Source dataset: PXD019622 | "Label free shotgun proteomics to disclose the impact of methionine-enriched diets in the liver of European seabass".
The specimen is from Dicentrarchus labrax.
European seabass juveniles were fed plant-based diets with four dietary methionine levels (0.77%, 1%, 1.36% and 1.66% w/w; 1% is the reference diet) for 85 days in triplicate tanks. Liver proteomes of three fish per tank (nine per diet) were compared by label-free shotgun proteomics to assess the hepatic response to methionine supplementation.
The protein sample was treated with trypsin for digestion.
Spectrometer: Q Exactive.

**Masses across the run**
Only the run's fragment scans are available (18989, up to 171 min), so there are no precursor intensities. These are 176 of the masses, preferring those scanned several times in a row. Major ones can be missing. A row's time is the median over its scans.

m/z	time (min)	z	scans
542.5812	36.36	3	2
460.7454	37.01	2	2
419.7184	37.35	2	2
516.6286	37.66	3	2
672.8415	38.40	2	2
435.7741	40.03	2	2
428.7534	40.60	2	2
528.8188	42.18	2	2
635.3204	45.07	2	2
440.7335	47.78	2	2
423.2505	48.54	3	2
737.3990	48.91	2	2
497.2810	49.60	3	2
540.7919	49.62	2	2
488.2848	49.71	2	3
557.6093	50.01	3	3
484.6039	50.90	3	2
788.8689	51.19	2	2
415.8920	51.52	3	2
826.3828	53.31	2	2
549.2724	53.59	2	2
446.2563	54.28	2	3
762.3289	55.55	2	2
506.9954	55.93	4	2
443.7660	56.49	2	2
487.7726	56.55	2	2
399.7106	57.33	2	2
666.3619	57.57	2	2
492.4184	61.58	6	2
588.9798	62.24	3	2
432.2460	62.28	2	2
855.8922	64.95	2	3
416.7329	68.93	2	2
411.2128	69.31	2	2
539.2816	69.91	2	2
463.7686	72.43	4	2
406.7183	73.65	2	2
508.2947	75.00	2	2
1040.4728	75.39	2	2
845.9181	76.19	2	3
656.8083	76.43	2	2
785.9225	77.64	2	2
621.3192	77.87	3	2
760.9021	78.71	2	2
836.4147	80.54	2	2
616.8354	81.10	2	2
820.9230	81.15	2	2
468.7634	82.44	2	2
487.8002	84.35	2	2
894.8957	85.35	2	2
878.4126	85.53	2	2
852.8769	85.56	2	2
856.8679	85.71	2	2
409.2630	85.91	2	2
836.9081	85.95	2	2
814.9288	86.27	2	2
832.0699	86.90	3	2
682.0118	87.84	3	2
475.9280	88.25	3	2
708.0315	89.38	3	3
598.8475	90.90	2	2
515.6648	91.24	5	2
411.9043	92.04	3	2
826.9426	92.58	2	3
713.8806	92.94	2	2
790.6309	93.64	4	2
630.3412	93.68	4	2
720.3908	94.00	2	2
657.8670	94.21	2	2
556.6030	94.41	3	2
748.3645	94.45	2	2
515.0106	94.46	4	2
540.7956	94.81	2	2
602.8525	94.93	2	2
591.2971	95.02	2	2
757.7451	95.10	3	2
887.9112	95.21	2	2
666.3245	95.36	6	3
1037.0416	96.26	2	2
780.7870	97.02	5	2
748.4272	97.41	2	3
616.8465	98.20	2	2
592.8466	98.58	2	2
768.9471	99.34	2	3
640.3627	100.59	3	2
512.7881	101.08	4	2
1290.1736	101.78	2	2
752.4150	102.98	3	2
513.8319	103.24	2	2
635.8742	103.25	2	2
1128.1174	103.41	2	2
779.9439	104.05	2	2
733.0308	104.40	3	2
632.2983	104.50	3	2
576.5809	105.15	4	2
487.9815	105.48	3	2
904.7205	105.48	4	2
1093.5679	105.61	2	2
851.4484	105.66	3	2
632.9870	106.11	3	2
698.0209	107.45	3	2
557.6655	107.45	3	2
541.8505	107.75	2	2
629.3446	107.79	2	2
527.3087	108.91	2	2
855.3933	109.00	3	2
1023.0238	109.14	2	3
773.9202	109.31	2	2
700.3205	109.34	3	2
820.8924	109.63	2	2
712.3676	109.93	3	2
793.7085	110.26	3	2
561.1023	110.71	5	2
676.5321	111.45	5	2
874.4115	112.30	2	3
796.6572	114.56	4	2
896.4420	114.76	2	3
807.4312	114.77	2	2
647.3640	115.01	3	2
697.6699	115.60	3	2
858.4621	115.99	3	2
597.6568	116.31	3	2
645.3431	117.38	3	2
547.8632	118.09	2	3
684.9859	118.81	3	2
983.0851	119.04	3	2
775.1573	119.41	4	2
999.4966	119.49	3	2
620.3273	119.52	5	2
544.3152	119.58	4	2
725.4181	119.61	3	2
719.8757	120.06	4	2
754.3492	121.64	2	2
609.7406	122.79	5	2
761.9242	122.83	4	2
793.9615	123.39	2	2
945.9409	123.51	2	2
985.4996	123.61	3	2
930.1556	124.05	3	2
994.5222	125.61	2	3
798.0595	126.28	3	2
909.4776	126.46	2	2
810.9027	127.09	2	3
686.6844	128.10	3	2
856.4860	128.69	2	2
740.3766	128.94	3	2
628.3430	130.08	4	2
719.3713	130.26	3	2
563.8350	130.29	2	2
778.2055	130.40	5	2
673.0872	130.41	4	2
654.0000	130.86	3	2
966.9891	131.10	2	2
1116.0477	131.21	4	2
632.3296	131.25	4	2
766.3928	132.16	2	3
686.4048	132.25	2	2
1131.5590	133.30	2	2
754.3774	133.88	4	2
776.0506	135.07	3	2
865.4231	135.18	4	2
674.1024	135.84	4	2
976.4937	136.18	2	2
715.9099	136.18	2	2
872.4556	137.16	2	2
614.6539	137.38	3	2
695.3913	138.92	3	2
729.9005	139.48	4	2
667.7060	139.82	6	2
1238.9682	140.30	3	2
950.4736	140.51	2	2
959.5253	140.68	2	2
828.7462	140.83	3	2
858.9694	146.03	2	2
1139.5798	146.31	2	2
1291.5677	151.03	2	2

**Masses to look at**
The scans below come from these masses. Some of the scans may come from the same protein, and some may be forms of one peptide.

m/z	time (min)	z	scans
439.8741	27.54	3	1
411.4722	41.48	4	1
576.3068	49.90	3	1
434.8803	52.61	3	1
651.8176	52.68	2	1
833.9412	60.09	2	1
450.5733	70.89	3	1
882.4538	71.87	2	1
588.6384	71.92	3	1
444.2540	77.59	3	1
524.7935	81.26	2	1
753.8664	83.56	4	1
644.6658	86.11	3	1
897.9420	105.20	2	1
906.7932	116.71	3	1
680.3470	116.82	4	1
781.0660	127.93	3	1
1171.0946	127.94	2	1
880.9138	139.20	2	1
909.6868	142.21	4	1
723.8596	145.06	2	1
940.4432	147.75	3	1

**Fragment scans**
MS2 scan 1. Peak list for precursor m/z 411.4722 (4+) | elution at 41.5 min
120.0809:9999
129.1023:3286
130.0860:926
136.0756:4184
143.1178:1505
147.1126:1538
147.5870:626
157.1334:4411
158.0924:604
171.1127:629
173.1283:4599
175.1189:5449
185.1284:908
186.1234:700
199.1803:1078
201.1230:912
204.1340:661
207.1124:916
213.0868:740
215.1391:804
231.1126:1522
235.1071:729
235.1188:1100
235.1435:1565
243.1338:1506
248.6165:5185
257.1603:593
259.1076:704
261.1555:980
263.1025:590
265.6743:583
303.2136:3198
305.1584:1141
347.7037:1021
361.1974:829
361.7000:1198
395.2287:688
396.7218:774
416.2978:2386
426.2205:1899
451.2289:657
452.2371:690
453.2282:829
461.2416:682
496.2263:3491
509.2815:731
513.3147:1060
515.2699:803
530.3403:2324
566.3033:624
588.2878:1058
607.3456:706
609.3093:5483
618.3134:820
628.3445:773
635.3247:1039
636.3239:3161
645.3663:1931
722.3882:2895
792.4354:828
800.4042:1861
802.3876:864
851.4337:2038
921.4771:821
Potential peptides: {"HRSDLIEFDNLKR": 0.99}
Protein: Spectrin beta chain (sptbn2, A0A8C4DBY1)
Annotation: 120.0809 (Imm-F), 147.5870 (b2^2), 158.0924 (y1-NH3), 175.1189 (y1), 215.1391 (internal-IE-CO), 235.1071 (internal-FD-CO), 243.1338 (internal-IE), 248.6165 (b4^2), 257.1603 (y4-NH3^2), 263.1025 (internal-FD), 265.6743 (y4^2), 303.2136 (y2), 305.1584 (b5^2), 361.7000 (b6^2), 396.7218 (y6^2), 416.2978 (y3), 426.2205 (b7^2), 452.2371 (y7-H2O^2), 461.2416 (y7^2), 496.2263 (b4), 513.3147 (y4-NH3), 530.3403 (y4), 609.3093 (b5), 628.3445 (y5-NH3), 645.3663 (y5), 722.3882 (b6), 792.4354 (y6), 851.4337 (b7), 921.4771 (y7)

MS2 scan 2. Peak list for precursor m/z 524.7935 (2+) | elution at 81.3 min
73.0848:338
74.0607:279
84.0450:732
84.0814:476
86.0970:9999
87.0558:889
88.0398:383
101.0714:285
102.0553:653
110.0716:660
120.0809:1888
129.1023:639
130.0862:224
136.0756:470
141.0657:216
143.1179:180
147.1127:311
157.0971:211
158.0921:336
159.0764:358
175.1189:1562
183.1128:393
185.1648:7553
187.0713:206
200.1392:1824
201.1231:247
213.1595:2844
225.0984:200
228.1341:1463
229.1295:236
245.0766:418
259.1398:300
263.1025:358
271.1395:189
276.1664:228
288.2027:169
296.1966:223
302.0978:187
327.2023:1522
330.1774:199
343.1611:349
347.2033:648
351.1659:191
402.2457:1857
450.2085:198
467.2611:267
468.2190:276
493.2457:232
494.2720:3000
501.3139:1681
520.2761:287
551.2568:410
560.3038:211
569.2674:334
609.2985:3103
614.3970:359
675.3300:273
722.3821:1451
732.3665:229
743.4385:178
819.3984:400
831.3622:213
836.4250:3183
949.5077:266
Potential peptides: {"VLNIDFATR": 0.99}
Protein: Cellular retinoic acid-binding protein 1 (A0A8C4E8R6)
Annotation: 74.0607 (Imm-T), 86.0970 (Imm-L/I), 87.0558 (Imm-N), 88.0398 (Imm-D), 120.0809 (Imm-F), 158.0921 (y1-NH3), 175.1189 (y1), 185.1648 (a2), 200.1392 (internal-LN-CO), 213.1595 (b2), 228.1341 (internal-LN), 259.1398 (y2-NH3), 263.1025 (internal-DF), 276.1664 (y2), 327.2023 (b3), 330.1774 (y3-NH3), 343.1611 (internal-NID), 347.2033 (y3), 494.2720 (y4), 609.2985 (y5), 722.3821 (y6), 819.3984 (y7-NH3), 836.4250 (y7), 949.5077 (y8)
Probably co-isolated: HSGSVTFDEIVGVAR, 3+, precursor 525.27. Ions: 225.0984 (b2), 402.2457 (y4), 468.2190 (b5), 501.3139 (y5), 569.2674 (b6), 614.3970 (y6), 743.4385 (y7), 831.3622 (b8)

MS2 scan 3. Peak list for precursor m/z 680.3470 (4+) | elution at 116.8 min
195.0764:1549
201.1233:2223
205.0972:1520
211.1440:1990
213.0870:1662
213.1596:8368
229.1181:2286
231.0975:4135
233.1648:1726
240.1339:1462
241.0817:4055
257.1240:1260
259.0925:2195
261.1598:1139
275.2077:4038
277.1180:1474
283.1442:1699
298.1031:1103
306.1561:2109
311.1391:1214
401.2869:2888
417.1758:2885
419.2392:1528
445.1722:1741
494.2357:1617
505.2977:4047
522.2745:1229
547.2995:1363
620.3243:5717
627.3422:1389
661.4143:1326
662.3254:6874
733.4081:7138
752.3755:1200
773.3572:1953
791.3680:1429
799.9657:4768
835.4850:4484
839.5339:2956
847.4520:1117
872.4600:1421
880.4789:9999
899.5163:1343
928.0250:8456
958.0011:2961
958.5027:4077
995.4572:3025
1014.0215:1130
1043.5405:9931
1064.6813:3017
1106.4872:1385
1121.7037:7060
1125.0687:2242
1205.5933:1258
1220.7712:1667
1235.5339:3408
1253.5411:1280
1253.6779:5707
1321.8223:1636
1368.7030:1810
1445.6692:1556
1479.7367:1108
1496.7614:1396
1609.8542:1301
Potential peptides: {"LVEEGFEPAHIQDPLYFLDTEKK": 0.99}
Protein: long-chain-fatty-acid--CoA ligase (zgc:101540, A0A8C4EJM4)
Annotation: 213.1596 (b2), 275.2077 (y2), 306.1561 (internal-PAH), 419.2392 (internal-PAHI), 494.2357 (internal-HIQD), 505.2977 (y4), 522.2745 (y8^2), 547.2995 (internal-PAHIQ), 620.3243 (y5), 627.3422 (y10^2), 662.3254 (internal-PAHIQD), 733.4081 (y6), 773.3572 (b14-NH3^2), 880.4789 (y7), 958.0011 (y16^2), 958.5027 (y16^2 M+1), 1043.5405 (y8), 1253.6779 (y10), 1368.7030 (y11), 1479.7367 (y12-NH3), 1496.7614 (y12), 1609.8542 (y13)
Probably co-isolated: ALGGAAGGYTVGPKPLIDLLR, 3+, precursor 680.39. Ions: 401.2869 (y3), 839.5339 (y7), 1064.6813 (y9), 1121.7037 (y10), 1220.7712 (y11), 1321.8223 (y12)

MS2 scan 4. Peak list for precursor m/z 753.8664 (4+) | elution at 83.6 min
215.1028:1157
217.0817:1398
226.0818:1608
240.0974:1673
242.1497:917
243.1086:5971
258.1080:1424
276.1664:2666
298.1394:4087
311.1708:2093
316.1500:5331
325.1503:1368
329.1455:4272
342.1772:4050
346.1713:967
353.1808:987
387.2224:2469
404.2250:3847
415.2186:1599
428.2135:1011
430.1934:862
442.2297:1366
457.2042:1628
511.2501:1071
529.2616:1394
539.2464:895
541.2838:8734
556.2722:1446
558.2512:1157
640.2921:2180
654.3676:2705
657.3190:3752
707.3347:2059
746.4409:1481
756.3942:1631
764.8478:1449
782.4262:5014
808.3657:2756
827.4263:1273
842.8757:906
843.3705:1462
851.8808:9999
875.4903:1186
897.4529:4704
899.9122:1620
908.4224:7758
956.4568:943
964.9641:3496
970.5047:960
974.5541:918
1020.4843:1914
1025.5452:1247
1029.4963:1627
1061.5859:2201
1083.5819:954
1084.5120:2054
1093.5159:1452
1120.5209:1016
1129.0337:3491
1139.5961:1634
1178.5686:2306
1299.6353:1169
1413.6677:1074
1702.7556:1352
Potential peptides: {"VTDVNQVAEQLLSSDNC[+57.0215]NKDQIHQTR": 0.99}
Protein: Spectrin beta chain (sptbn2, A0A8C4DBY1)
Annotation: 215.1028 (internal-DV), 217.0817 (internal-TD), 240.0974 (internal-EQ-H2O), 242.1497 (internal-QL), 243.1086 (internal-NQ), 258.1080 (internal-EQ), 276.1664 (y2), 298.1394 (b3-H2O), 316.1500 (b3), 329.1455 (internal-DVN), 342.1772 (internal-VNQ), 387.2224 (a4), 404.2250 (y3), 415.2186 (b4), 428.2135 (internal-QVAE), 430.1934 (internal-TDVN), 442.2297 (internal-AEQL), 457.2042 (internal-DVNQ), 511.2501 (b5-H2O), 529.2616 (b5), 539.2464 (y13^3), 541.2838 (y4), 640.2921 (b6-NH3), 654.3676 (y5), 657.3190 (b6), 707.3347 (y11^2), 756.3942 (b7), 764.8478 (y12^2), 782.4262 (y6), 808.3657 (y13^2), 827.4263 (b8), 842.8757 (y14-H2O^2), 843.3705 (y14-NH3^2), 851.8808 (y14^2), 897.4529 (y7), 899.9122 (y15-NH3^2), 908.4224 (y15^2), 964.9641 (y16^2), 1020.4843 (y17-NH3^2), 1025.5452 (y8), 1093.5159 (y18^2), 1120.5209 (y19-NH3^2), 1129.0337 (y19^2), 1139.5961 (y9), 1178.5686 (y20^2), 1413.6677 (y11), 1702.7556 (y14)

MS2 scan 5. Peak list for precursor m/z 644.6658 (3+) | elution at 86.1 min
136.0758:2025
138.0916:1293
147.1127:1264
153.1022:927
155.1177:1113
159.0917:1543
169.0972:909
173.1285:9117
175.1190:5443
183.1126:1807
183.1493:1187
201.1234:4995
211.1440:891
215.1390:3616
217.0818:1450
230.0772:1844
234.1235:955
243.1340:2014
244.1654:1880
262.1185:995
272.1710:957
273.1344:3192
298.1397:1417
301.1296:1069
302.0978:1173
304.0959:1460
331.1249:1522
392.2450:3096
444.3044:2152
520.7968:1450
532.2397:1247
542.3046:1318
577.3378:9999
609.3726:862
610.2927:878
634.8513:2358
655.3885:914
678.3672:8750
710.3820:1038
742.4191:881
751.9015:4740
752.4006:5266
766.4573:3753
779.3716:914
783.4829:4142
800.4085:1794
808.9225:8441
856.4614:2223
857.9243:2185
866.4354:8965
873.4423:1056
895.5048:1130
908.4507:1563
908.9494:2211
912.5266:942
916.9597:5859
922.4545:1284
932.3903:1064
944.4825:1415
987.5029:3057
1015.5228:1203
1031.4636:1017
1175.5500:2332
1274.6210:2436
Potential peptides: {"VTDNFSDLQEPLELRR": 0.99}
Protein: Spectrin beta chain (sptbn2, A0A8C4DBY1)
Annotation: 173.1285 (a2), 175.1190 (y1), 183.1126 (b2-H2O), 183.1493 (internal-PL-CO), 201.1234 (b2), 211.1440 (internal-PL), 215.1390 (internal-LE-CO), 217.0818 (internal-TD), 230.0772 (internal-DN), 234.1235 (internal-NF-CO), 243.1340 (internal-LE), 262.1185 (internal-NF), 298.1397 (b3-H2O), 331.1249 (internal-TDN), 392.2450 (y6^2), 444.3044 (y3), 520.7968 (y8^2), 577.3378 (y9^2), 609.3726 (internal-PLELR), 634.8513 (y10^2), 678.3672 (y11^2), 751.9015 (y12^2), 752.4006 (y12^2 M+1), 766.4573 (y6-NH3), 783.4829 (y6), 800.4085 (y13-NH3^2), 808.9225 (y13^2), 857.9243 (y14-NH3^2), 866.4354 (y14^2), 895.5048 (y7-NH3), 908.4507 (y15-NH3^2), 908.9494 (y15-NH3^2 M+1), 912.5266 (y7), 916.9597 (y15^2)
Probably co-isolated: NWMNSLGVNPR, 2+, precursor 644.32. Ions: 272.1710 (y2), 301.1296 (b2), 542.3046 (y5), 655.3885 (y6), 742.4191 (y7), 856.4614 (y8), 987.5029 (y9)

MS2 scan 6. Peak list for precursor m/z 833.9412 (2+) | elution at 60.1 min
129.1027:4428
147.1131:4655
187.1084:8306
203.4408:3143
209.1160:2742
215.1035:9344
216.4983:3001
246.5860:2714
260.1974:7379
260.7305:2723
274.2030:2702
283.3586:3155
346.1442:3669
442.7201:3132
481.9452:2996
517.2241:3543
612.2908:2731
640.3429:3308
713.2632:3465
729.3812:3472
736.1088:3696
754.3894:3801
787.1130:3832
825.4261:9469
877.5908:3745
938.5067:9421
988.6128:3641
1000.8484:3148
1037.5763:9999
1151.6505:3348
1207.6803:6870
Potential peptides: {"DVSSAGLVIANHQDIK": 0.99}
Protein: Spectrin beta chain (sptbn2, A0A8C4DBY1)
Annotation: 129.1027 (y1-H2O), 147.1131 (y1), 187.1084 (a2), 215.1035 (b2), 260.1974 (y2), 517.2241 (b6), 640.3429 (y5), 729.3812 (b8), 754.3894 (y6), 825.4261 (y7), 938.5067 (y8), 1037.5763 (y9), 1207.6803 (y11)

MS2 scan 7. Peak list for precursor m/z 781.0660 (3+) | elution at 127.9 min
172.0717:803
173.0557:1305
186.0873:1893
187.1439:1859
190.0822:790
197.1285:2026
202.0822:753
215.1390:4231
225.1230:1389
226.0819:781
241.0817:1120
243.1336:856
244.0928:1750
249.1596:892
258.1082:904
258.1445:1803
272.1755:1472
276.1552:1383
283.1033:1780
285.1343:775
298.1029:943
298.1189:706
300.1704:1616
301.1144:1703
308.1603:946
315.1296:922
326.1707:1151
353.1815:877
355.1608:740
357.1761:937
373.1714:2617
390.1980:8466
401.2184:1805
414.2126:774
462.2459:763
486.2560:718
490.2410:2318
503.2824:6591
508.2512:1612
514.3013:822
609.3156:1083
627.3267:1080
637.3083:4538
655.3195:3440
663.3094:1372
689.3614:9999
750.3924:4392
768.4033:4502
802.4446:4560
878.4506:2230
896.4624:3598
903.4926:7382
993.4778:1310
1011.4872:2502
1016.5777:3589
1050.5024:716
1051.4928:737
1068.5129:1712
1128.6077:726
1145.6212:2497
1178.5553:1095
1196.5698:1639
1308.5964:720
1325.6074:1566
Potential peptides: {"ELQHFLQDGQELTLWINEK": 0.99}
Protein: Spectrin beta chain (sptbn2, A0A8C4DBY1)
Annotation: 173.0557 (internal-DG), 186.0873 (internal-GQ), 215.1390 (a2), 225.1230 (b2-H2O), 243.1336 (b2), 244.0928 (internal-QD), 258.1082 (internal-QE), 258.1445 (y2-H2O), 272.1755 (internal-LW-CO), 276.1552 (y2), 285.1343 (internal-HF), 300.1704 (internal-LW), 301.1144 (internal-QDG), 315.1296 (internal-GQE), 353.1815 (b3-H2O), 357.1761 (internal-LQD), 373.1714 (y3-NH3), 390.1980 (y3), 401.2184 (internal-TLW), 414.2126 (internal-WIN), 486.2560 (y4-NH3), 490.2410 (b4-H2O), 503.2824 (y4), 508.2512 (b4), 514.3013 (internal-LTLW), 627.3267 (a5), 637.3083 (b5-H2O), 655.3195 (b5), 663.3094 (b11^2), 689.3614 (y5), 750.3924 (b6-H2O), 768.4033 (b6), 802.4446 (y6), 878.4506 (b7-H2O), 896.4624 (b7), 903.4926 (y7), 993.4778 (b8-H2O), 1011.4872 (b8), 1016.5777 (y8), 1050.5024 (b9-H2O), 1051.4928 (b9-NH3), 1068.5129 (b9), 1145.6212 (y9), 1178.5553 (b10-H2O), 1196.5698 (b10), 1308.5964 (b11-NH3), 1325.6074 (b11)

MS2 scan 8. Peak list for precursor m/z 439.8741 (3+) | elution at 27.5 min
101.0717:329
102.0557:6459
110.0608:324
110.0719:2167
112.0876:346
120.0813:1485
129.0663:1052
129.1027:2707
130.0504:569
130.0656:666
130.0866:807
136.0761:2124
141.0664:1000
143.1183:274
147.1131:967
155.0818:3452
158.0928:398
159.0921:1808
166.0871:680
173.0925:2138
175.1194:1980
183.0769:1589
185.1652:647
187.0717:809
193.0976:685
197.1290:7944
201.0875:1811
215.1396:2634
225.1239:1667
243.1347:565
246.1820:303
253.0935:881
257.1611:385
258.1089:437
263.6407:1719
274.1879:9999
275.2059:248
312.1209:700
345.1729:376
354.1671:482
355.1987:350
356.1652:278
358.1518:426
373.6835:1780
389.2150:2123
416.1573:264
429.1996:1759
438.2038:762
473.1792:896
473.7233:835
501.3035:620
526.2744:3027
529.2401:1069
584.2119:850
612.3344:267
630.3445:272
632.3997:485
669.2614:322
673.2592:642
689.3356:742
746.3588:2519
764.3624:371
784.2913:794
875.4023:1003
Potential peptides: {"ELEAEGYHDVR": 0.99}
Protein: Spectrin beta chain (sptbn2, A0A8C4DBY1)
Annotation: 102.0557 (a1), 110.0719 (Imm-H), 112.0876 (Imm-R-NH3), 136.0761 (Imm-Y), 158.0928 (y1-NH3), 173.0925 (internal-EA-CO), 175.1194 (y1), 183.0769 (internal-EA-H2O), 187.0717 (internal-EG), 201.0875 (internal-EA), 215.1396 (a2), 225.1239 (b2-H2O), 243.1347 (b2), 253.0935 (internal-HD), 257.1611 (y2-NH3), 258.1089 (internal-AEG), 263.6407 (y4^2), 274.1879 (y2), 345.1729 (y5^2), 354.1671 (b3-H2O), 358.1518 (internal-GYH), 373.6835 (y6^2), 389.2150 (y3), 416.1573 (internal-YHD), 429.1996 (y7-H2O^2), 438.2038 (y7^2), 473.1792 (internal-GYHD), 473.7233 (y8^2), 526.2744 (y4), 529.2401 (y9-H2O^2), 689.3356 (y5), 746.3588 (y6), 875.4023 (y7)

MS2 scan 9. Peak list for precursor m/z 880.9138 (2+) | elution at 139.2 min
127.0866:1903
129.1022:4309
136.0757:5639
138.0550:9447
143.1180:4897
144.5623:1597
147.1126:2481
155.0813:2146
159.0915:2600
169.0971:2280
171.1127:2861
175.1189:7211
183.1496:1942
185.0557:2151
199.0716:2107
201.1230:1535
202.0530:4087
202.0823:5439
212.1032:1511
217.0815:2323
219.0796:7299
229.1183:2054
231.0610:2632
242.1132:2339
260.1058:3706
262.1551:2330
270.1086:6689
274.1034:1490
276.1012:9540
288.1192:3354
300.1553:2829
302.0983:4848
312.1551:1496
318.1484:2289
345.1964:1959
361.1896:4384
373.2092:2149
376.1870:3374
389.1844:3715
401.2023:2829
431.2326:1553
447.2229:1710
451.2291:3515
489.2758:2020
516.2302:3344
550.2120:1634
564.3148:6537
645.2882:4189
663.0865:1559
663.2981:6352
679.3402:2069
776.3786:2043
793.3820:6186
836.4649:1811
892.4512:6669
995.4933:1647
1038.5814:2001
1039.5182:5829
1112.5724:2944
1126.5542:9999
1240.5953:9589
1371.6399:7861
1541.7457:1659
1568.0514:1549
Potential peptides: none found

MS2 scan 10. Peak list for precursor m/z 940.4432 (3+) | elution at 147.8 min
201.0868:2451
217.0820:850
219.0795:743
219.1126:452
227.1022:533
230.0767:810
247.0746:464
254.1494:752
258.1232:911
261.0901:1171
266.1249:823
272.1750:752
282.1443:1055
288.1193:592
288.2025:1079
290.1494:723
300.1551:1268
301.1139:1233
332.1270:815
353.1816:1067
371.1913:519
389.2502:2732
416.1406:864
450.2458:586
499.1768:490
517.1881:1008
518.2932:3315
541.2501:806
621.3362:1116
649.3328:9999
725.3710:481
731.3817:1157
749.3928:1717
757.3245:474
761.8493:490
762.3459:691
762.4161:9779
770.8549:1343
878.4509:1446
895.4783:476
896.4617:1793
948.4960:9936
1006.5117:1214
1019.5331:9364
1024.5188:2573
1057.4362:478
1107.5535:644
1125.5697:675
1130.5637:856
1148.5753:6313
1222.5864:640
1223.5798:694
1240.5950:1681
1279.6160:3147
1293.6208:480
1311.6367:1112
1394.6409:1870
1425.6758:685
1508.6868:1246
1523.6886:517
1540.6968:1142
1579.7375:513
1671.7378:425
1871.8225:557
Potential peptides: {"EAVALHQFQTDANDMEAWIMETLR": 0.99}
Protein: Spectrin beta chain (sptbn2, A0A8C4DBY1)
Annotation: 201.0868 (b2), 217.0820 (internal-TD), 219.0795 (internal-DM-CO), 230.0767 (internal-ND), 247.0746 (internal-DM), 258.1232 (internal-AW), 261.0901 (internal-ME), 266.1249 (internal-HQ), 282.1443 (b3-H2O), 288.1193 (internal-TDA), 288.2025 (y2), 300.1551 (b3), 301.1139 (internal-DAN), 332.1270 (internal-MEA), 353.1816 (b4-H2O), 371.1913 (b4), 389.2502 (y3), 416.1406 (internal-DAND), 450.2458 (internal-ALHQ), 518.2932 (y4), 541.2501 (internal-HQFQ), 621.3362 (b6), 649.3328 (y5), 731.3817 (b7-H2O), 749.3928 (b7), 761.8493 (b14-H2O^2), 762.3459 (b14-NH3^2), 762.4161 (y6), 770.8549 (b14^2), 878.4509 (b8-H2O), 896.4617 (b8), 948.4960 (y7), 1006.5117 (b9-H2O), 1019.5331 (y8), 1024.5188 (b9), 1107.5535 (b10-H2O), 1125.5697 (b10), 1130.5637 (y9-H2O), 1148.5753 (y9), 1222.5864 (b11-H2O), 1223.5798 (b11-H2O M+1), 1240.5950 (b11), 1279.6160 (y10), 1293.6208 (b12-H2O), 1311.6367 (b12), 1394.6409 (y11), 1425.6758 (b13), 1508.6868 (y12), 1540.6968 (b14), 1671.7378 (b15), 1871.8225 (b17)

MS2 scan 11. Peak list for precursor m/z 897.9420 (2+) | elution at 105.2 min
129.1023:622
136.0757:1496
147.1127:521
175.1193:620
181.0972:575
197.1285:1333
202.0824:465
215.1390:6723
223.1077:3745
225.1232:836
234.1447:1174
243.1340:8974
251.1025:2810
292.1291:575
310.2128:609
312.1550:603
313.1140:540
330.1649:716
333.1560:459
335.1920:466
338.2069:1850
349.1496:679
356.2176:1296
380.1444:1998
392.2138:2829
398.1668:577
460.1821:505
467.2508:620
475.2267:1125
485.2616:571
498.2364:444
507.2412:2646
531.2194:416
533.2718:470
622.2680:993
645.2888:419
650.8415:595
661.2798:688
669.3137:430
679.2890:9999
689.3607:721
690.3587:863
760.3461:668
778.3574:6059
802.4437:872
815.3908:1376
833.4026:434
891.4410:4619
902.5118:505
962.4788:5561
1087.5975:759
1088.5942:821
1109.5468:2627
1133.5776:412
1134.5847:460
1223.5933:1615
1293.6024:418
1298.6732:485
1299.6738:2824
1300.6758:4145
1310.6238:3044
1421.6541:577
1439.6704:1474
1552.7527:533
Potential peptides: {"ELLESNFALVGDDGTSK": 0.99}
Protein: PAT complex subunit CCDC47 (ccdc47, A0A8C4EVU1)
Annotation: 129.1023 (y1-H2O), 147.1127 (y1), 202.0824 (internal-SN), 215.1390 (a2), 225.1232 (b2-H2O), 234.1447 (y2), 243.1340 (b2), 312.1550 (internal-LES-H2O), 330.1649 (internal-LES), 333.1560 (internal-NFA), 335.1920 (y3), 338.2069 (b3-H2O), 349.1496 (internal-SNF), 356.2176 (b3), 392.2138 (y4), 467.2508 (b4-H2O), 485.2616 (b4), 507.2412 (y5), 622.2680 (y6), 661.2798 (y7-H2O), 669.3137 (b6-NH3), 679.2890 (y7), 760.3461 (y8-H2O), 778.3574 (y8), 815.3908 (b7-H2O), 833.4026 (b7), 891.4410 (y9), 962.4788 (y10), 1109.5468 (y11), 1223.5933 (y12), 1293.6024 (y13-NH3), 1310.6238 (y13), 1421.6541 (y14-H2O), 1439.6704 (y14), 1552.7527 (y15)

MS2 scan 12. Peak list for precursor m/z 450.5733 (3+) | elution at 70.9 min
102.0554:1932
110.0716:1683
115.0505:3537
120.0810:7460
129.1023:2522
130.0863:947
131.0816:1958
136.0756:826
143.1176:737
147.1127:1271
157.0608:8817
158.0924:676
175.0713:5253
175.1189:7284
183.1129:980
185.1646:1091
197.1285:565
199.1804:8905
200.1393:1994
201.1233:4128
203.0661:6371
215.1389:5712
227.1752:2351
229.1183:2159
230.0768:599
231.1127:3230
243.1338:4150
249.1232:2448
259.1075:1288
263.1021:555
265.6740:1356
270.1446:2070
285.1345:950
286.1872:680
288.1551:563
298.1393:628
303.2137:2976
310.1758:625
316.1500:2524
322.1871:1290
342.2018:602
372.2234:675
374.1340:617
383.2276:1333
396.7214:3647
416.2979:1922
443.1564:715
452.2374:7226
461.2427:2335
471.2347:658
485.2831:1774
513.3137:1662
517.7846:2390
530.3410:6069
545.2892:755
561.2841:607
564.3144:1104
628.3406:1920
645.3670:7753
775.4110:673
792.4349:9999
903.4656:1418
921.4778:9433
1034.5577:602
Compared with scan 1, this peptide measures about 293.16 Da lighter. Shared peaks include that scan's y3, y4, y4^2, y5, y6, y6^2, y7 and y7^2. Shifted by that mass: scan 1's b4 to 203.0661 (b2 here), b5 to 316.1500 (b3 here).
Potential peptides: {"SDLIEFDNLKR": 0.99}
Protein: Spectrin beta chain (sptbn2, A0A8C4DBY1)
Annotation: 102.0554 (Imm-E), 120.0810 (Imm-F), 158.0924 (y1-NH3), 175.0713 (a2), 175.1189 (y1), 199.1804 (internal-LI-CO), 200.1393 (y3-NH3^2), 201.1233 (internal-DL-CO), 203.0661 (b2), 215.1389 (internal-IE-CO), 227.1752 (internal-LI), 229.1183 (internal-DL), 230.0768 (internal-DN), 243.1338 (internal-IE), 263.1021 (internal-FD), 265.6740 (y4^2), 286.1872 (y2-NH3), 288.1551 (a3), 298.1393 (b3-H2O), 303.2137 (y2), 316.1500 (b3), 342.2018 (internal-DLI), 396.7214 (y6^2), 416.2979 (y3), 452.2374 (y7-H2O^2), 461.2427 (y7^2), 513.3137 (y4-NH3), 517.7846 (y8^2), 530.3410 (y4), 628.3406 (y5-NH3), 645.3670 (y5), 775.4110 (y6-NH3), 792.4349 (y6), 903.4656 (y7-H2O), 921.4778 (y7), 1034.5577 (y8)

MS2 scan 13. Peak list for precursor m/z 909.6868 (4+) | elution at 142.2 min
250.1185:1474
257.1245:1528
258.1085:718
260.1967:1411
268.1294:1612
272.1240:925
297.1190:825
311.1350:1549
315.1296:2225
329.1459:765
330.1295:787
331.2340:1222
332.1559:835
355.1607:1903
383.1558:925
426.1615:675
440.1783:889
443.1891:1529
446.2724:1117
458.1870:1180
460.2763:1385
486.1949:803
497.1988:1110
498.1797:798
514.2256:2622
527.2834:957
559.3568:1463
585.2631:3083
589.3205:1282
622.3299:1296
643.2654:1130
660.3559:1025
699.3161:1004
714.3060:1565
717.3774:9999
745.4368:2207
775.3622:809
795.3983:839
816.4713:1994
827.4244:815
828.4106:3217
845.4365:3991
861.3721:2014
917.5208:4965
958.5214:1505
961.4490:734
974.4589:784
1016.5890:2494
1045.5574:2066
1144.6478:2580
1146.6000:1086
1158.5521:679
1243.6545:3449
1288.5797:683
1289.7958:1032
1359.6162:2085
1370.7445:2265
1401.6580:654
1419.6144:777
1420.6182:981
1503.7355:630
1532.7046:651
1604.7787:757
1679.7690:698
Potential peptides: {"DAQQAEAFLNSQEYVLSHTEMPTSLQGAEEAIK": 0.99}
Protein: Spectrin beta chain (sptbn2, A0A8C4DBY1)
Annotation: 257.1245 (internal-QQ), 258.1085 (internal-QE), 260.1967 (y2), 272.1240 (internal-AEA), 297.1190 (b3-H2O), 311.1350 (internal-QAE-H2O), 315.1296 (b3), 329.1459 (internal-QAE), 330.1295 (internal-AEE), 331.2340 (y3), 426.1615 (b4-NH3), 443.1891 (b4), 460.2763 (y4), 497.1988 (b5-NH3), 514.2256 (b5), 527.2834 (internal-PTSLQ), 589.3205 (y5), 622.3299 (y12^2), 643.2654 (b6), 660.3559 (y6), 714.3060 (b7), 717.3774 (y7), 827.4244 (y8-H2O), 828.4106 (y8-NH3), 845.4365 (y8), 861.3721 (b8), 958.5214 (y9), 974.4589 (b9), 1045.5574 (y10), 1146.6000 (y11), 1158.5521 (y21-NH3^2), 1243.6545 (y12), 1503.7355 (y14), 1604.7787 (y15), 1679.7690 (b31-H2O^2)

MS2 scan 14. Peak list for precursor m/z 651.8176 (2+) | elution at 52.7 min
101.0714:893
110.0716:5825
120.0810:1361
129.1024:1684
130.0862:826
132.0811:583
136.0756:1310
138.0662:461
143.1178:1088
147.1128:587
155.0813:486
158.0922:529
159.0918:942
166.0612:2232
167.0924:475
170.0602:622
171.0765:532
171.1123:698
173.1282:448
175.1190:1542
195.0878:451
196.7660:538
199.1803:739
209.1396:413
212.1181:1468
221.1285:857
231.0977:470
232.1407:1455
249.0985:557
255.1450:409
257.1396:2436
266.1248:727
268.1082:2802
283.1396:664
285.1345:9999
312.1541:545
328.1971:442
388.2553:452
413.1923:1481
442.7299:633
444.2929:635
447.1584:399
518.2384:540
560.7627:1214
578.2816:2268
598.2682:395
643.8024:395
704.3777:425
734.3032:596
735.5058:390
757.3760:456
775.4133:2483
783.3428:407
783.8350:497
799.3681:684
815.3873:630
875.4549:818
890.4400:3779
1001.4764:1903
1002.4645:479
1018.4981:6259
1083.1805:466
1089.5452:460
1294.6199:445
Potential peptides: {"FHQDAMEVLGR": 0.99}
Protein: Spectrin beta chain (sptbn2, A0A8C4DBY1)
Annotation: 101.0714 (Imm-Q), 110.0716 (Imm-H), 120.0810 (Imm-F), 143.1178 (internal-LG-CO), 158.0922 (y1-NH3), 171.1123 (internal-LG), 175.1190 (y1), 232.1407 (y2), 257.1396 (a2), 266.1248 (internal-HQ), 285.1345 (b2), 328.1971 (y3-NH3), 413.1923 (b3), 444.2929 (y4), 578.2816 (y10^2), 704.3777 (y6), 775.4133 (y7), 890.4400 (y8), 1001.4764 (y9-NH3), 1018.4981 (y9)

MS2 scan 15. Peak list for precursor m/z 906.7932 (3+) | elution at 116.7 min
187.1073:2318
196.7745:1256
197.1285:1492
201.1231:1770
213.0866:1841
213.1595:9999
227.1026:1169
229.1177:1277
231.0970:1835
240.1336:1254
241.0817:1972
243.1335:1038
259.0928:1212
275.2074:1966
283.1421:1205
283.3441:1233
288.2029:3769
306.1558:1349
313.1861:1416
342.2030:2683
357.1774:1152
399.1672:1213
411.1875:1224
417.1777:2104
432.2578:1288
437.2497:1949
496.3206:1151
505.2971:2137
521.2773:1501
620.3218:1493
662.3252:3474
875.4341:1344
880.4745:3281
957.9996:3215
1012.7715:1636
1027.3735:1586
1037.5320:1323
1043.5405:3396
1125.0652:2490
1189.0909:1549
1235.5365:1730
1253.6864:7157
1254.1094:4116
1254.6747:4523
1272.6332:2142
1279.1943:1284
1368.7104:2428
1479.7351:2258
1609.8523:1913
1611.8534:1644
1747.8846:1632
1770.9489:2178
Same neutral mass as scan 3, at another charge and at about the same time. The peaks in common include that scan's y4, y5, y7, y8, y10, y11, y13 and y16^2.
Potential peptides: {"LVEEGFEPAHIQDPLYFLDTEKK": 0.99}
Protein: long-chain-fatty-acid--CoA ligase (zgc:101540, A0A8C4EJM4)
Annotation: 213.1595 (b2), 275.2074 (y2), 306.1558 (internal-PAH), 342.2030 (b3), 357.1774 (internal-IQD), 505.2971 (y4), 521.2773 (internal-PLYF), 620.3218 (y5), 662.3252 (internal-PAHIQD), 880.4745 (y7), 957.9996 (y16^2), 1043.5405 (y8), 1189.0909 (y20^2), 1253.6864 (y10), 1368.7104 (y11), 1479.7351 (y12-NH3), 1609.8523 (y13)

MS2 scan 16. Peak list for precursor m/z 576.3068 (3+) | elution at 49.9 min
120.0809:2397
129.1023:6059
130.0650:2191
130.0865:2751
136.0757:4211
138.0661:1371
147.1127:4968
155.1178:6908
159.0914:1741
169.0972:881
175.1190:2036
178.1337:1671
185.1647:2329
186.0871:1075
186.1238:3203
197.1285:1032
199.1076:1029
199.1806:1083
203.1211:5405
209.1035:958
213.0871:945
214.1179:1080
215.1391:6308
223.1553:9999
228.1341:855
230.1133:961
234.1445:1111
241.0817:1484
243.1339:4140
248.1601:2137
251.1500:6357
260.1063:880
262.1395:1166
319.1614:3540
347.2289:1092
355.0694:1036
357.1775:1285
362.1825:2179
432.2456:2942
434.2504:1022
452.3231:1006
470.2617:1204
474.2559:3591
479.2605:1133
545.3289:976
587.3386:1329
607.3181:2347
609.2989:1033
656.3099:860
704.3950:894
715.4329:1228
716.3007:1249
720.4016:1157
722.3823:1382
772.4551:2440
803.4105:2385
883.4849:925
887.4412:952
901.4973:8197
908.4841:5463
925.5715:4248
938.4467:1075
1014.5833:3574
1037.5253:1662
Potential peptides: {"VMQEEGQPLKLPETK": 0.90}
Protein: PAT complex subunit CCDC47 (ccdc47, A0A8C4EVU1)
Annotation: 129.1023 (y1-H2O), 130.0865 (y1-NH3), 147.1127 (y1), 203.1211 (a2), 248.1601 (y2), 474.2559 (y4), 587.3386 (y5), 715.4329 (y6), 925.5715 (y8)
Probably co-isolated: HIEVQILGDK, 2+, precursor 576.32. Ions: 251.1500 (b2), 262.1395 (y2), 319.1614 (y3), 432.2456 (y4), 479.2605 (b4), 545.3289 (y5), 607.3181 (b5), 720.4016 (b6), 772.4551 (y7), 901.4973 (y8), 1014.5833 (y9)

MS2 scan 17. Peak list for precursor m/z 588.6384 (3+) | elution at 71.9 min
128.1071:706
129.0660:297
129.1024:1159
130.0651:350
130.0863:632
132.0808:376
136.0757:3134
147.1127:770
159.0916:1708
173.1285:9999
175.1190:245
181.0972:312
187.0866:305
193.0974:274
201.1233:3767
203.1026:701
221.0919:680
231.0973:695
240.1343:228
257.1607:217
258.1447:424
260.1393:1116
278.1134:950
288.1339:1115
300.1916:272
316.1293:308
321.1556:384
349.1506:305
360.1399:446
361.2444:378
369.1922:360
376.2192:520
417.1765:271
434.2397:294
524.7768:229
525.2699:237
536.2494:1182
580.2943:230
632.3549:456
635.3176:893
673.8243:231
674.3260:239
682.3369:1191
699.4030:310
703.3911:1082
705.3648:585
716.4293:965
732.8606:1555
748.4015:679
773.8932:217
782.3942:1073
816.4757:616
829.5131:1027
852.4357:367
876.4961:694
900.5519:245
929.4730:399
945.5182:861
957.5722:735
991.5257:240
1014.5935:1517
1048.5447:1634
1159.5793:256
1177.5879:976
Potential peptides: {"SLVTWEGDKLVC[+57.0215]TQK": 0.99}
Protein: Cellular retinoic acid-binding protein 1 (A0A8C4E8R6)
Annotation: 129.1024 (y1-H2O), 130.0863 (y1-NH3), 147.1127 (y1), 159.0916 (Imm-W), 173.1285 (a2), 201.1233 (b2), 257.1607 (y2-H2O), 258.1447 (y2-NH3), 260.1393 (internal-TW-CO), 288.1339 (internal-TW), 300.1916 (b3), 316.1293 (internal-WE), 376.2192 (y3), 417.1765 (internal-TWE), 524.7768 (y9^2), 536.2494 (y4), 580.2943 (y10-H2O^2), 635.3176 (y5), 673.8243 (y11-NH3^2), 674.3260 (y11-NH3^2 M+1), 682.3369 (y11^2), 732.8606 (y12^2), 748.4015 (y6), 782.3942 (y13^2), 876.4961 (y7), 991.5257 (y8), 1048.5447 (y9), 1159.5793 (y10-H2O), 1177.5879 (y10)
Probably co-isolated: YGGALQNLTLK, 2+, precursor 589.33. Ions: 221.0919 (b2), 278.1134 (b3), 349.1506 (b4), 361.2444 (y3), 716.4293 (y6), 829.5131 (y7), 900.5519 (y8), 957.5722 (y9), 1014.5935 (y10)

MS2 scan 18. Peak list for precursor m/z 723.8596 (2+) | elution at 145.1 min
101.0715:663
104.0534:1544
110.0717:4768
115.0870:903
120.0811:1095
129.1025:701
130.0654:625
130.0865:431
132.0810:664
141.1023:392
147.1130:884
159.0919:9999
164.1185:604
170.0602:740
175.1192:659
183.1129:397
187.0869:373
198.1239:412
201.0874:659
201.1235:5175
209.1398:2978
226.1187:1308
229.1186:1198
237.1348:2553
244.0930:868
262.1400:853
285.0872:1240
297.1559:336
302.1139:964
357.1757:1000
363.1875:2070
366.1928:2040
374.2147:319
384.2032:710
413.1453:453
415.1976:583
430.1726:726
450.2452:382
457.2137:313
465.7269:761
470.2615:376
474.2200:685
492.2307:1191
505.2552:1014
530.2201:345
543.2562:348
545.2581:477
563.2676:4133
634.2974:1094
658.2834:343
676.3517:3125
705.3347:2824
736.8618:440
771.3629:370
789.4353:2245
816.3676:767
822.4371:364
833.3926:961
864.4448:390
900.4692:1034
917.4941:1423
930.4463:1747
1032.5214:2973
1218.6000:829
Potential peptides: {"DLWDQLIAETDK": 0.99}
Protein: Spectrin beta chain (sptbn2, A0A8C4DBY1)
Annotation: 101.0715 (Imm-Q), 129.1025 (y1-H2O), 130.0865 (y1-NH3), 147.1130 (y1), 159.0919 (Imm-W), 201.0874 (internal-AE), 201.1235 (a2), 229.1186 (b2), 244.0930 (internal-DQ), 262.1400 (y2), 302.1139 (internal-WD), 357.1757 (internal-DQL), 363.1875 (y3), 415.1976 (b3), 430.1726 (internal-WDQ), 450.2452 (y8-H2O^2), 470.2615 (internal-DQLI), 474.2200 (y4-H2O), 492.2307 (y4), 530.2201 (b4), 543.2562 (internal-LWDQ), 545.2581 (y5-H2O), 563.2676 (y5), 658.2834 (b5), 676.3517 (y6), 771.3629 (b6), 789.4353 (y7), 900.4692 (y8-NH3), 917.4941 (y8), 1032.5214 (y9), 1218.6000 (y10)

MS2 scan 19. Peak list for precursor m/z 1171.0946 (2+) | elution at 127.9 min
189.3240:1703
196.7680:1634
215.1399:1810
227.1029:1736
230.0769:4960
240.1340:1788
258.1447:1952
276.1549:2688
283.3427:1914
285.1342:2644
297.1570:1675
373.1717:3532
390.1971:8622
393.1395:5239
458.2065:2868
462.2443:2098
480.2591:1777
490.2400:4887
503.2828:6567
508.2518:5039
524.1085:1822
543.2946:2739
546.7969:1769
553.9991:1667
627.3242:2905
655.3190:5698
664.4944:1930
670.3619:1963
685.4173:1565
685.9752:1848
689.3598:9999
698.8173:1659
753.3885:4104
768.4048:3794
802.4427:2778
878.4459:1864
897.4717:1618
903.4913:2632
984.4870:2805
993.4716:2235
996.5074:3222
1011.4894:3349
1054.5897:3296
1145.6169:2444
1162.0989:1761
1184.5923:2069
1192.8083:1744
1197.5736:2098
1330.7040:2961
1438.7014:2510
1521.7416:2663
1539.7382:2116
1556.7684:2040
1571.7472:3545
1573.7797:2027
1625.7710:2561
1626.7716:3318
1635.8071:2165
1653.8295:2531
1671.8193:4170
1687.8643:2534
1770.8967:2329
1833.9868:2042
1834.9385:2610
The same neutral mass as scan 7, at another charge and at about the same time. Recurring here: scan 7's b8, y2, y3, y4, y5, y6, y7 and y9.
Potential peptides: {"ELQHFLQDGQELTLWINEK": 0.99}
Protein: Spectrin beta chain (sptbn2, A0A8C4DBY1)
Annotation: 215.1399 (a2), 258.1447 (y2-H2O), 276.1549 (y2), 285.1342 (internal-HF), 373.1717 (y3-NH3), 390.1971 (y3), 480.2591 (a4), 490.2400 (b4-H2O), 503.2828 (y4), 508.2518 (b4), 627.3242 (a5), 655.3190 (b5), 689.3598 (y5), 768.4048 (b6), 802.4427 (y6), 878.4459 (b7-H2O), 903.4913 (y7), 993.4716 (b8-H2O), 1011.4894 (b8), 1145.6169 (y9), 1162.0989 (precursor-H2O^2), 1330.7040 (y11), 1438.7014 (b12), 1521.7416 (b13-H2O), 1539.7382 (b13), 1556.7684 (y13-NH3), 1573.7797 (y13), 1635.8071 (b14-NH3)

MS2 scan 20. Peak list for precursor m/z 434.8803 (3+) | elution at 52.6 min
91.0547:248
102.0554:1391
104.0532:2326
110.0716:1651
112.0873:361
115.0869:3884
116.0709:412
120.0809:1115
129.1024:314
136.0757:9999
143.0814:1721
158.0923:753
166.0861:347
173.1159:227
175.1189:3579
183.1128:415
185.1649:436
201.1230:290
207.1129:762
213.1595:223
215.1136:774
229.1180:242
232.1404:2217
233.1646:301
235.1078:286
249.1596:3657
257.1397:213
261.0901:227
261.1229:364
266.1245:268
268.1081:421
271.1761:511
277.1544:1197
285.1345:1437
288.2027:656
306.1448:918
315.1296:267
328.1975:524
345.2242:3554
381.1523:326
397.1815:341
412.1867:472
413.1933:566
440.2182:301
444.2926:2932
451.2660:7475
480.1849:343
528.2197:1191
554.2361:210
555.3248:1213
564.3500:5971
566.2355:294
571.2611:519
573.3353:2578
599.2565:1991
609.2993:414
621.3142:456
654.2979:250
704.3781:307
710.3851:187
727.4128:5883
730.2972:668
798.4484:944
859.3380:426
Same neutral mass as scan 14, in a different charge state and at about the same time. Recurring here: scan 14's b2, b3, y1, y2, y4 and y6.
Potential peptides: {"FHQDAMEVLGR": 0.99}
Protein: Spectrin beta chain (sptbn2, A0A8C4DBY1)
Annotation: 102.0554 (Imm-E), 104.0532 (Imm-M), 110.0716 (Imm-H), 112.0873 (Imm-R-NH3), 120.0809 (Imm-F), 158.0923 (y1-NH3), 173.1159 (y3^2), 175.1189 (y1), 215.1136 (y2-NH3), 232.1404 (y2), 257.1397 (a2), 285.1345 (b2), 315.1296 (internal-QDA), 328.1975 (y3-NH3), 345.2242 (y3), 381.1523 (internal-HQD), 413.1933 (b3), 444.2926 (y4), 528.2197 (b4), 555.3248 (y5-H2O), 571.2611 (a5), 573.3353 (y5), 599.2565 (b5), 704.3781 (y6), 730.2972 (b6), 859.3380 (b7)

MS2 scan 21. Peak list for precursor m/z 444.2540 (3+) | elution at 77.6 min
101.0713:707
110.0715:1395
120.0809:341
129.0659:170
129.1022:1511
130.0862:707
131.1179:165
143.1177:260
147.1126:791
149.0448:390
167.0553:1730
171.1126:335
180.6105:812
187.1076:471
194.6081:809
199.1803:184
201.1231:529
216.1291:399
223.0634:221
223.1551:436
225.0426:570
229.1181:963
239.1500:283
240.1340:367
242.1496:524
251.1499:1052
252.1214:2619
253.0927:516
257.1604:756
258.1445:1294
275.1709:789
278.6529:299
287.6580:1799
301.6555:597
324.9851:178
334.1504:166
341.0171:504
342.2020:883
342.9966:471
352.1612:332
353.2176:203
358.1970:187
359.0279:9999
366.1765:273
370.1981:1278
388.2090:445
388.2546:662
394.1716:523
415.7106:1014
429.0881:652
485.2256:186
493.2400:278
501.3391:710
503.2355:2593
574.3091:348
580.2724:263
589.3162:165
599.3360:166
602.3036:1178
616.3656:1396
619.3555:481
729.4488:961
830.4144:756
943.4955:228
Potential peptides: {"HLHDVLDLLQK": 0.99}
Protein: Spectrin beta chain (sptbn2, A0A8C4DBY1)
Annotation: 101.0713 (Imm-Q), 110.0715 (Imm-H), 129.1022 (y1-H2O), 130.0862 (y1-NH3), 147.1126 (y1), 194.6081 (b3^2), 201.1231 (internal-LD-CO), 223.1551 (a2), 229.1181 (internal-LD), 242.1496 (internal-LQ), 251.1499 (b2), 252.1214 (b4^2), 253.0927 (internal-HD), 257.1604 (y2-H2O), 258.1445 (y2-NH3), 275.1709 (y2), 301.6555 (b5^2), 342.2020 (internal-LDL), 352.1612 (internal-HDV), 358.1970 (b6^2), 366.1765 (internal-LHD), 370.1981 (b3-H2O), 388.2090 (b3), 388.2546 (y3), 415.7106 (b7^2), 485.2256 (b4-H2O), 501.3391 (y4), 503.2355 (b4), 574.3091 (a5), 599.3360 (y5-NH3), 602.3036 (b5), 616.3656 (y5), 729.4488 (y6), 830.4144 (b7), 943.4955 (b8)

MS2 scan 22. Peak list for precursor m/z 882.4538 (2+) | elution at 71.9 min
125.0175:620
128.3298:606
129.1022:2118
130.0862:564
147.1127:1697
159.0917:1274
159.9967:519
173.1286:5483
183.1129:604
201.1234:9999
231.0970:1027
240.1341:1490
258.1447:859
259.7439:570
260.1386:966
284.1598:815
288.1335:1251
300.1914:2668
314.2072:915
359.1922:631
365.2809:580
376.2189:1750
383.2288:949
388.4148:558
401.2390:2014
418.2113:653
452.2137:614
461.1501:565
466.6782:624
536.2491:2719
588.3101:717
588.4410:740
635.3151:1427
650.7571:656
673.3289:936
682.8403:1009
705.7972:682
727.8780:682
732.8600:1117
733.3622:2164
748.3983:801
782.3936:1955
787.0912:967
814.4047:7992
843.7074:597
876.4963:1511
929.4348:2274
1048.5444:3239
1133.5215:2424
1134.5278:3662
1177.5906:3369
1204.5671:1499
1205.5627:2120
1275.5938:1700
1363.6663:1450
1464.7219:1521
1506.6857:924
Same neutral mass as scan 17, at another charge and at about the same time. Recurring here: scan 17's y4, y5, y6, y7, y9, y10, y12^2 and y13^2.
Potential peptides: {"SLVTWEGDKLVC[+57.0215]TQK": 0.99}
Protein: Cellular retinoic acid-binding protein 1 (A0A8C4E8R6)
Annotation: 129.1022 (y1-H2O), 130.0862 (y1-NH3), 147.1127 (y1), 159.0917 (Imm-W), 173.1286 (a2), 183.1129 (b2-H2O), 201.1234 (b2), 258.1447 (y2-NH3), 260.1386 (internal-TW-CO), 288.1335 (internal-TW), 300.1914 (b3), 314.2072 (internal-LVT), 359.1922 (y3-NH3), 376.2189 (y3), 383.2288 (b4-H2O), 401.2390 (b4), 536.2491 (y4), 635.3151 (y5), 673.3289 (y11-H2O^2), 732.8600 (y12^2), 748.3983 (y6), 782.3936 (y13^2), 876.4963 (y7), 1048.5444 (y9), 1177.5906 (y10), 1363.6663 (y11), 1464.7219 (y12)

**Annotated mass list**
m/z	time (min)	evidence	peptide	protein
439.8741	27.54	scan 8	ELEAEGYHDVR	sptbn2
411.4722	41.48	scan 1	HRSDLIEFDNLKR	sptbn2
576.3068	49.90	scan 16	VMQEEGQPLKLPETK	ccdc47
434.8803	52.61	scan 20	FHQDAMEVLGR	sptbn2
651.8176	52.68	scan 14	FHQDAMEVLGR	sptbn2
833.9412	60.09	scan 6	DVSSAGLVIANHQDIK	sptbn2
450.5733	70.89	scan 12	SDLIEFDNLKR	sptbn2
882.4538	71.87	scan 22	SLVTWEGDKLVC[+57.0215]TQK	Cellular retinoic acid-binding protein 1 (A0A8C4E8R6)
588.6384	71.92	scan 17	SLVTWEGDKLVC[+57.0215]TQK	Cellular retinoic acid-binding protein 1 (A0A8C4E8R6)
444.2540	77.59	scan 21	HLHDVLDLLQK	sptbn2
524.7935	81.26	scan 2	VLNIDFATR	Cellular retinoic acid-binding protein 1 (A0A8C4E8R6)
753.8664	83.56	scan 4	VTDVNQVAEQLLSSDNC[+57.0215]NKDQIHQTR	sptbn2
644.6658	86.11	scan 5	VTDNFSDLQEPLELRR	sptbn2
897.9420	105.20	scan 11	ELLESNFALVGDDGTSK	ccdc47
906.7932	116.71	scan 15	LVEEGFEPAHIQDPLYFLDTEKK	long-chain-fatty-acid--CoA ligase (A0A8C4EJM4)
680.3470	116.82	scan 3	LVEEGFEPAHIQDPLYFLDTEKK	long-chain-fatty-acid--CoA ligase (A0A8C4EJM4)
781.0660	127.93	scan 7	ELQHFLQDGQELTLWINEK	sptbn2
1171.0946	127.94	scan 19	ELQHFLQDGQELTLWINEK	sptbn2
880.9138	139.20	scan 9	unknown	-
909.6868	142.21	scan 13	DAQQAEAFLNSQEYVLSHTEMPTSLQGAEEAIK	sptbn2
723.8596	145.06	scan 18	DLWDQLIAETDK	sptbn2
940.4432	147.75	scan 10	EAVALHQFQTDANDMEAWIMETLR	sptbn2

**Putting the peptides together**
- Scans 1, 4, 5, 6, 7, 8, 10, 12, 13, 14, 18, 19, 20 and 21: 12 peptides of Spectrin beta chain (sptbn2, A0A8C4DBY1). These scans cover residues 253-265, 525-535, 597-607, 780-803, 943-968, 1215-1247, 1314-1332, 1501-1516, 1609-1620, 1847-1857 and 1979-1994 of its 2388 residues.
- Scans 2, 17 and 22: 2 peptides of Cellular retinoic acid-binding protein 1 (A0A8C4E8R6). These scans cover residues 23-31 and 85-99 of its 135 residues.
- Scans 11 and 16: 2 peptides of PAT complex subunit CCDC47 (ccdc47, A0A8C4EVU1). These scans cover residues 202-218 and 371-385 of its 512 residues.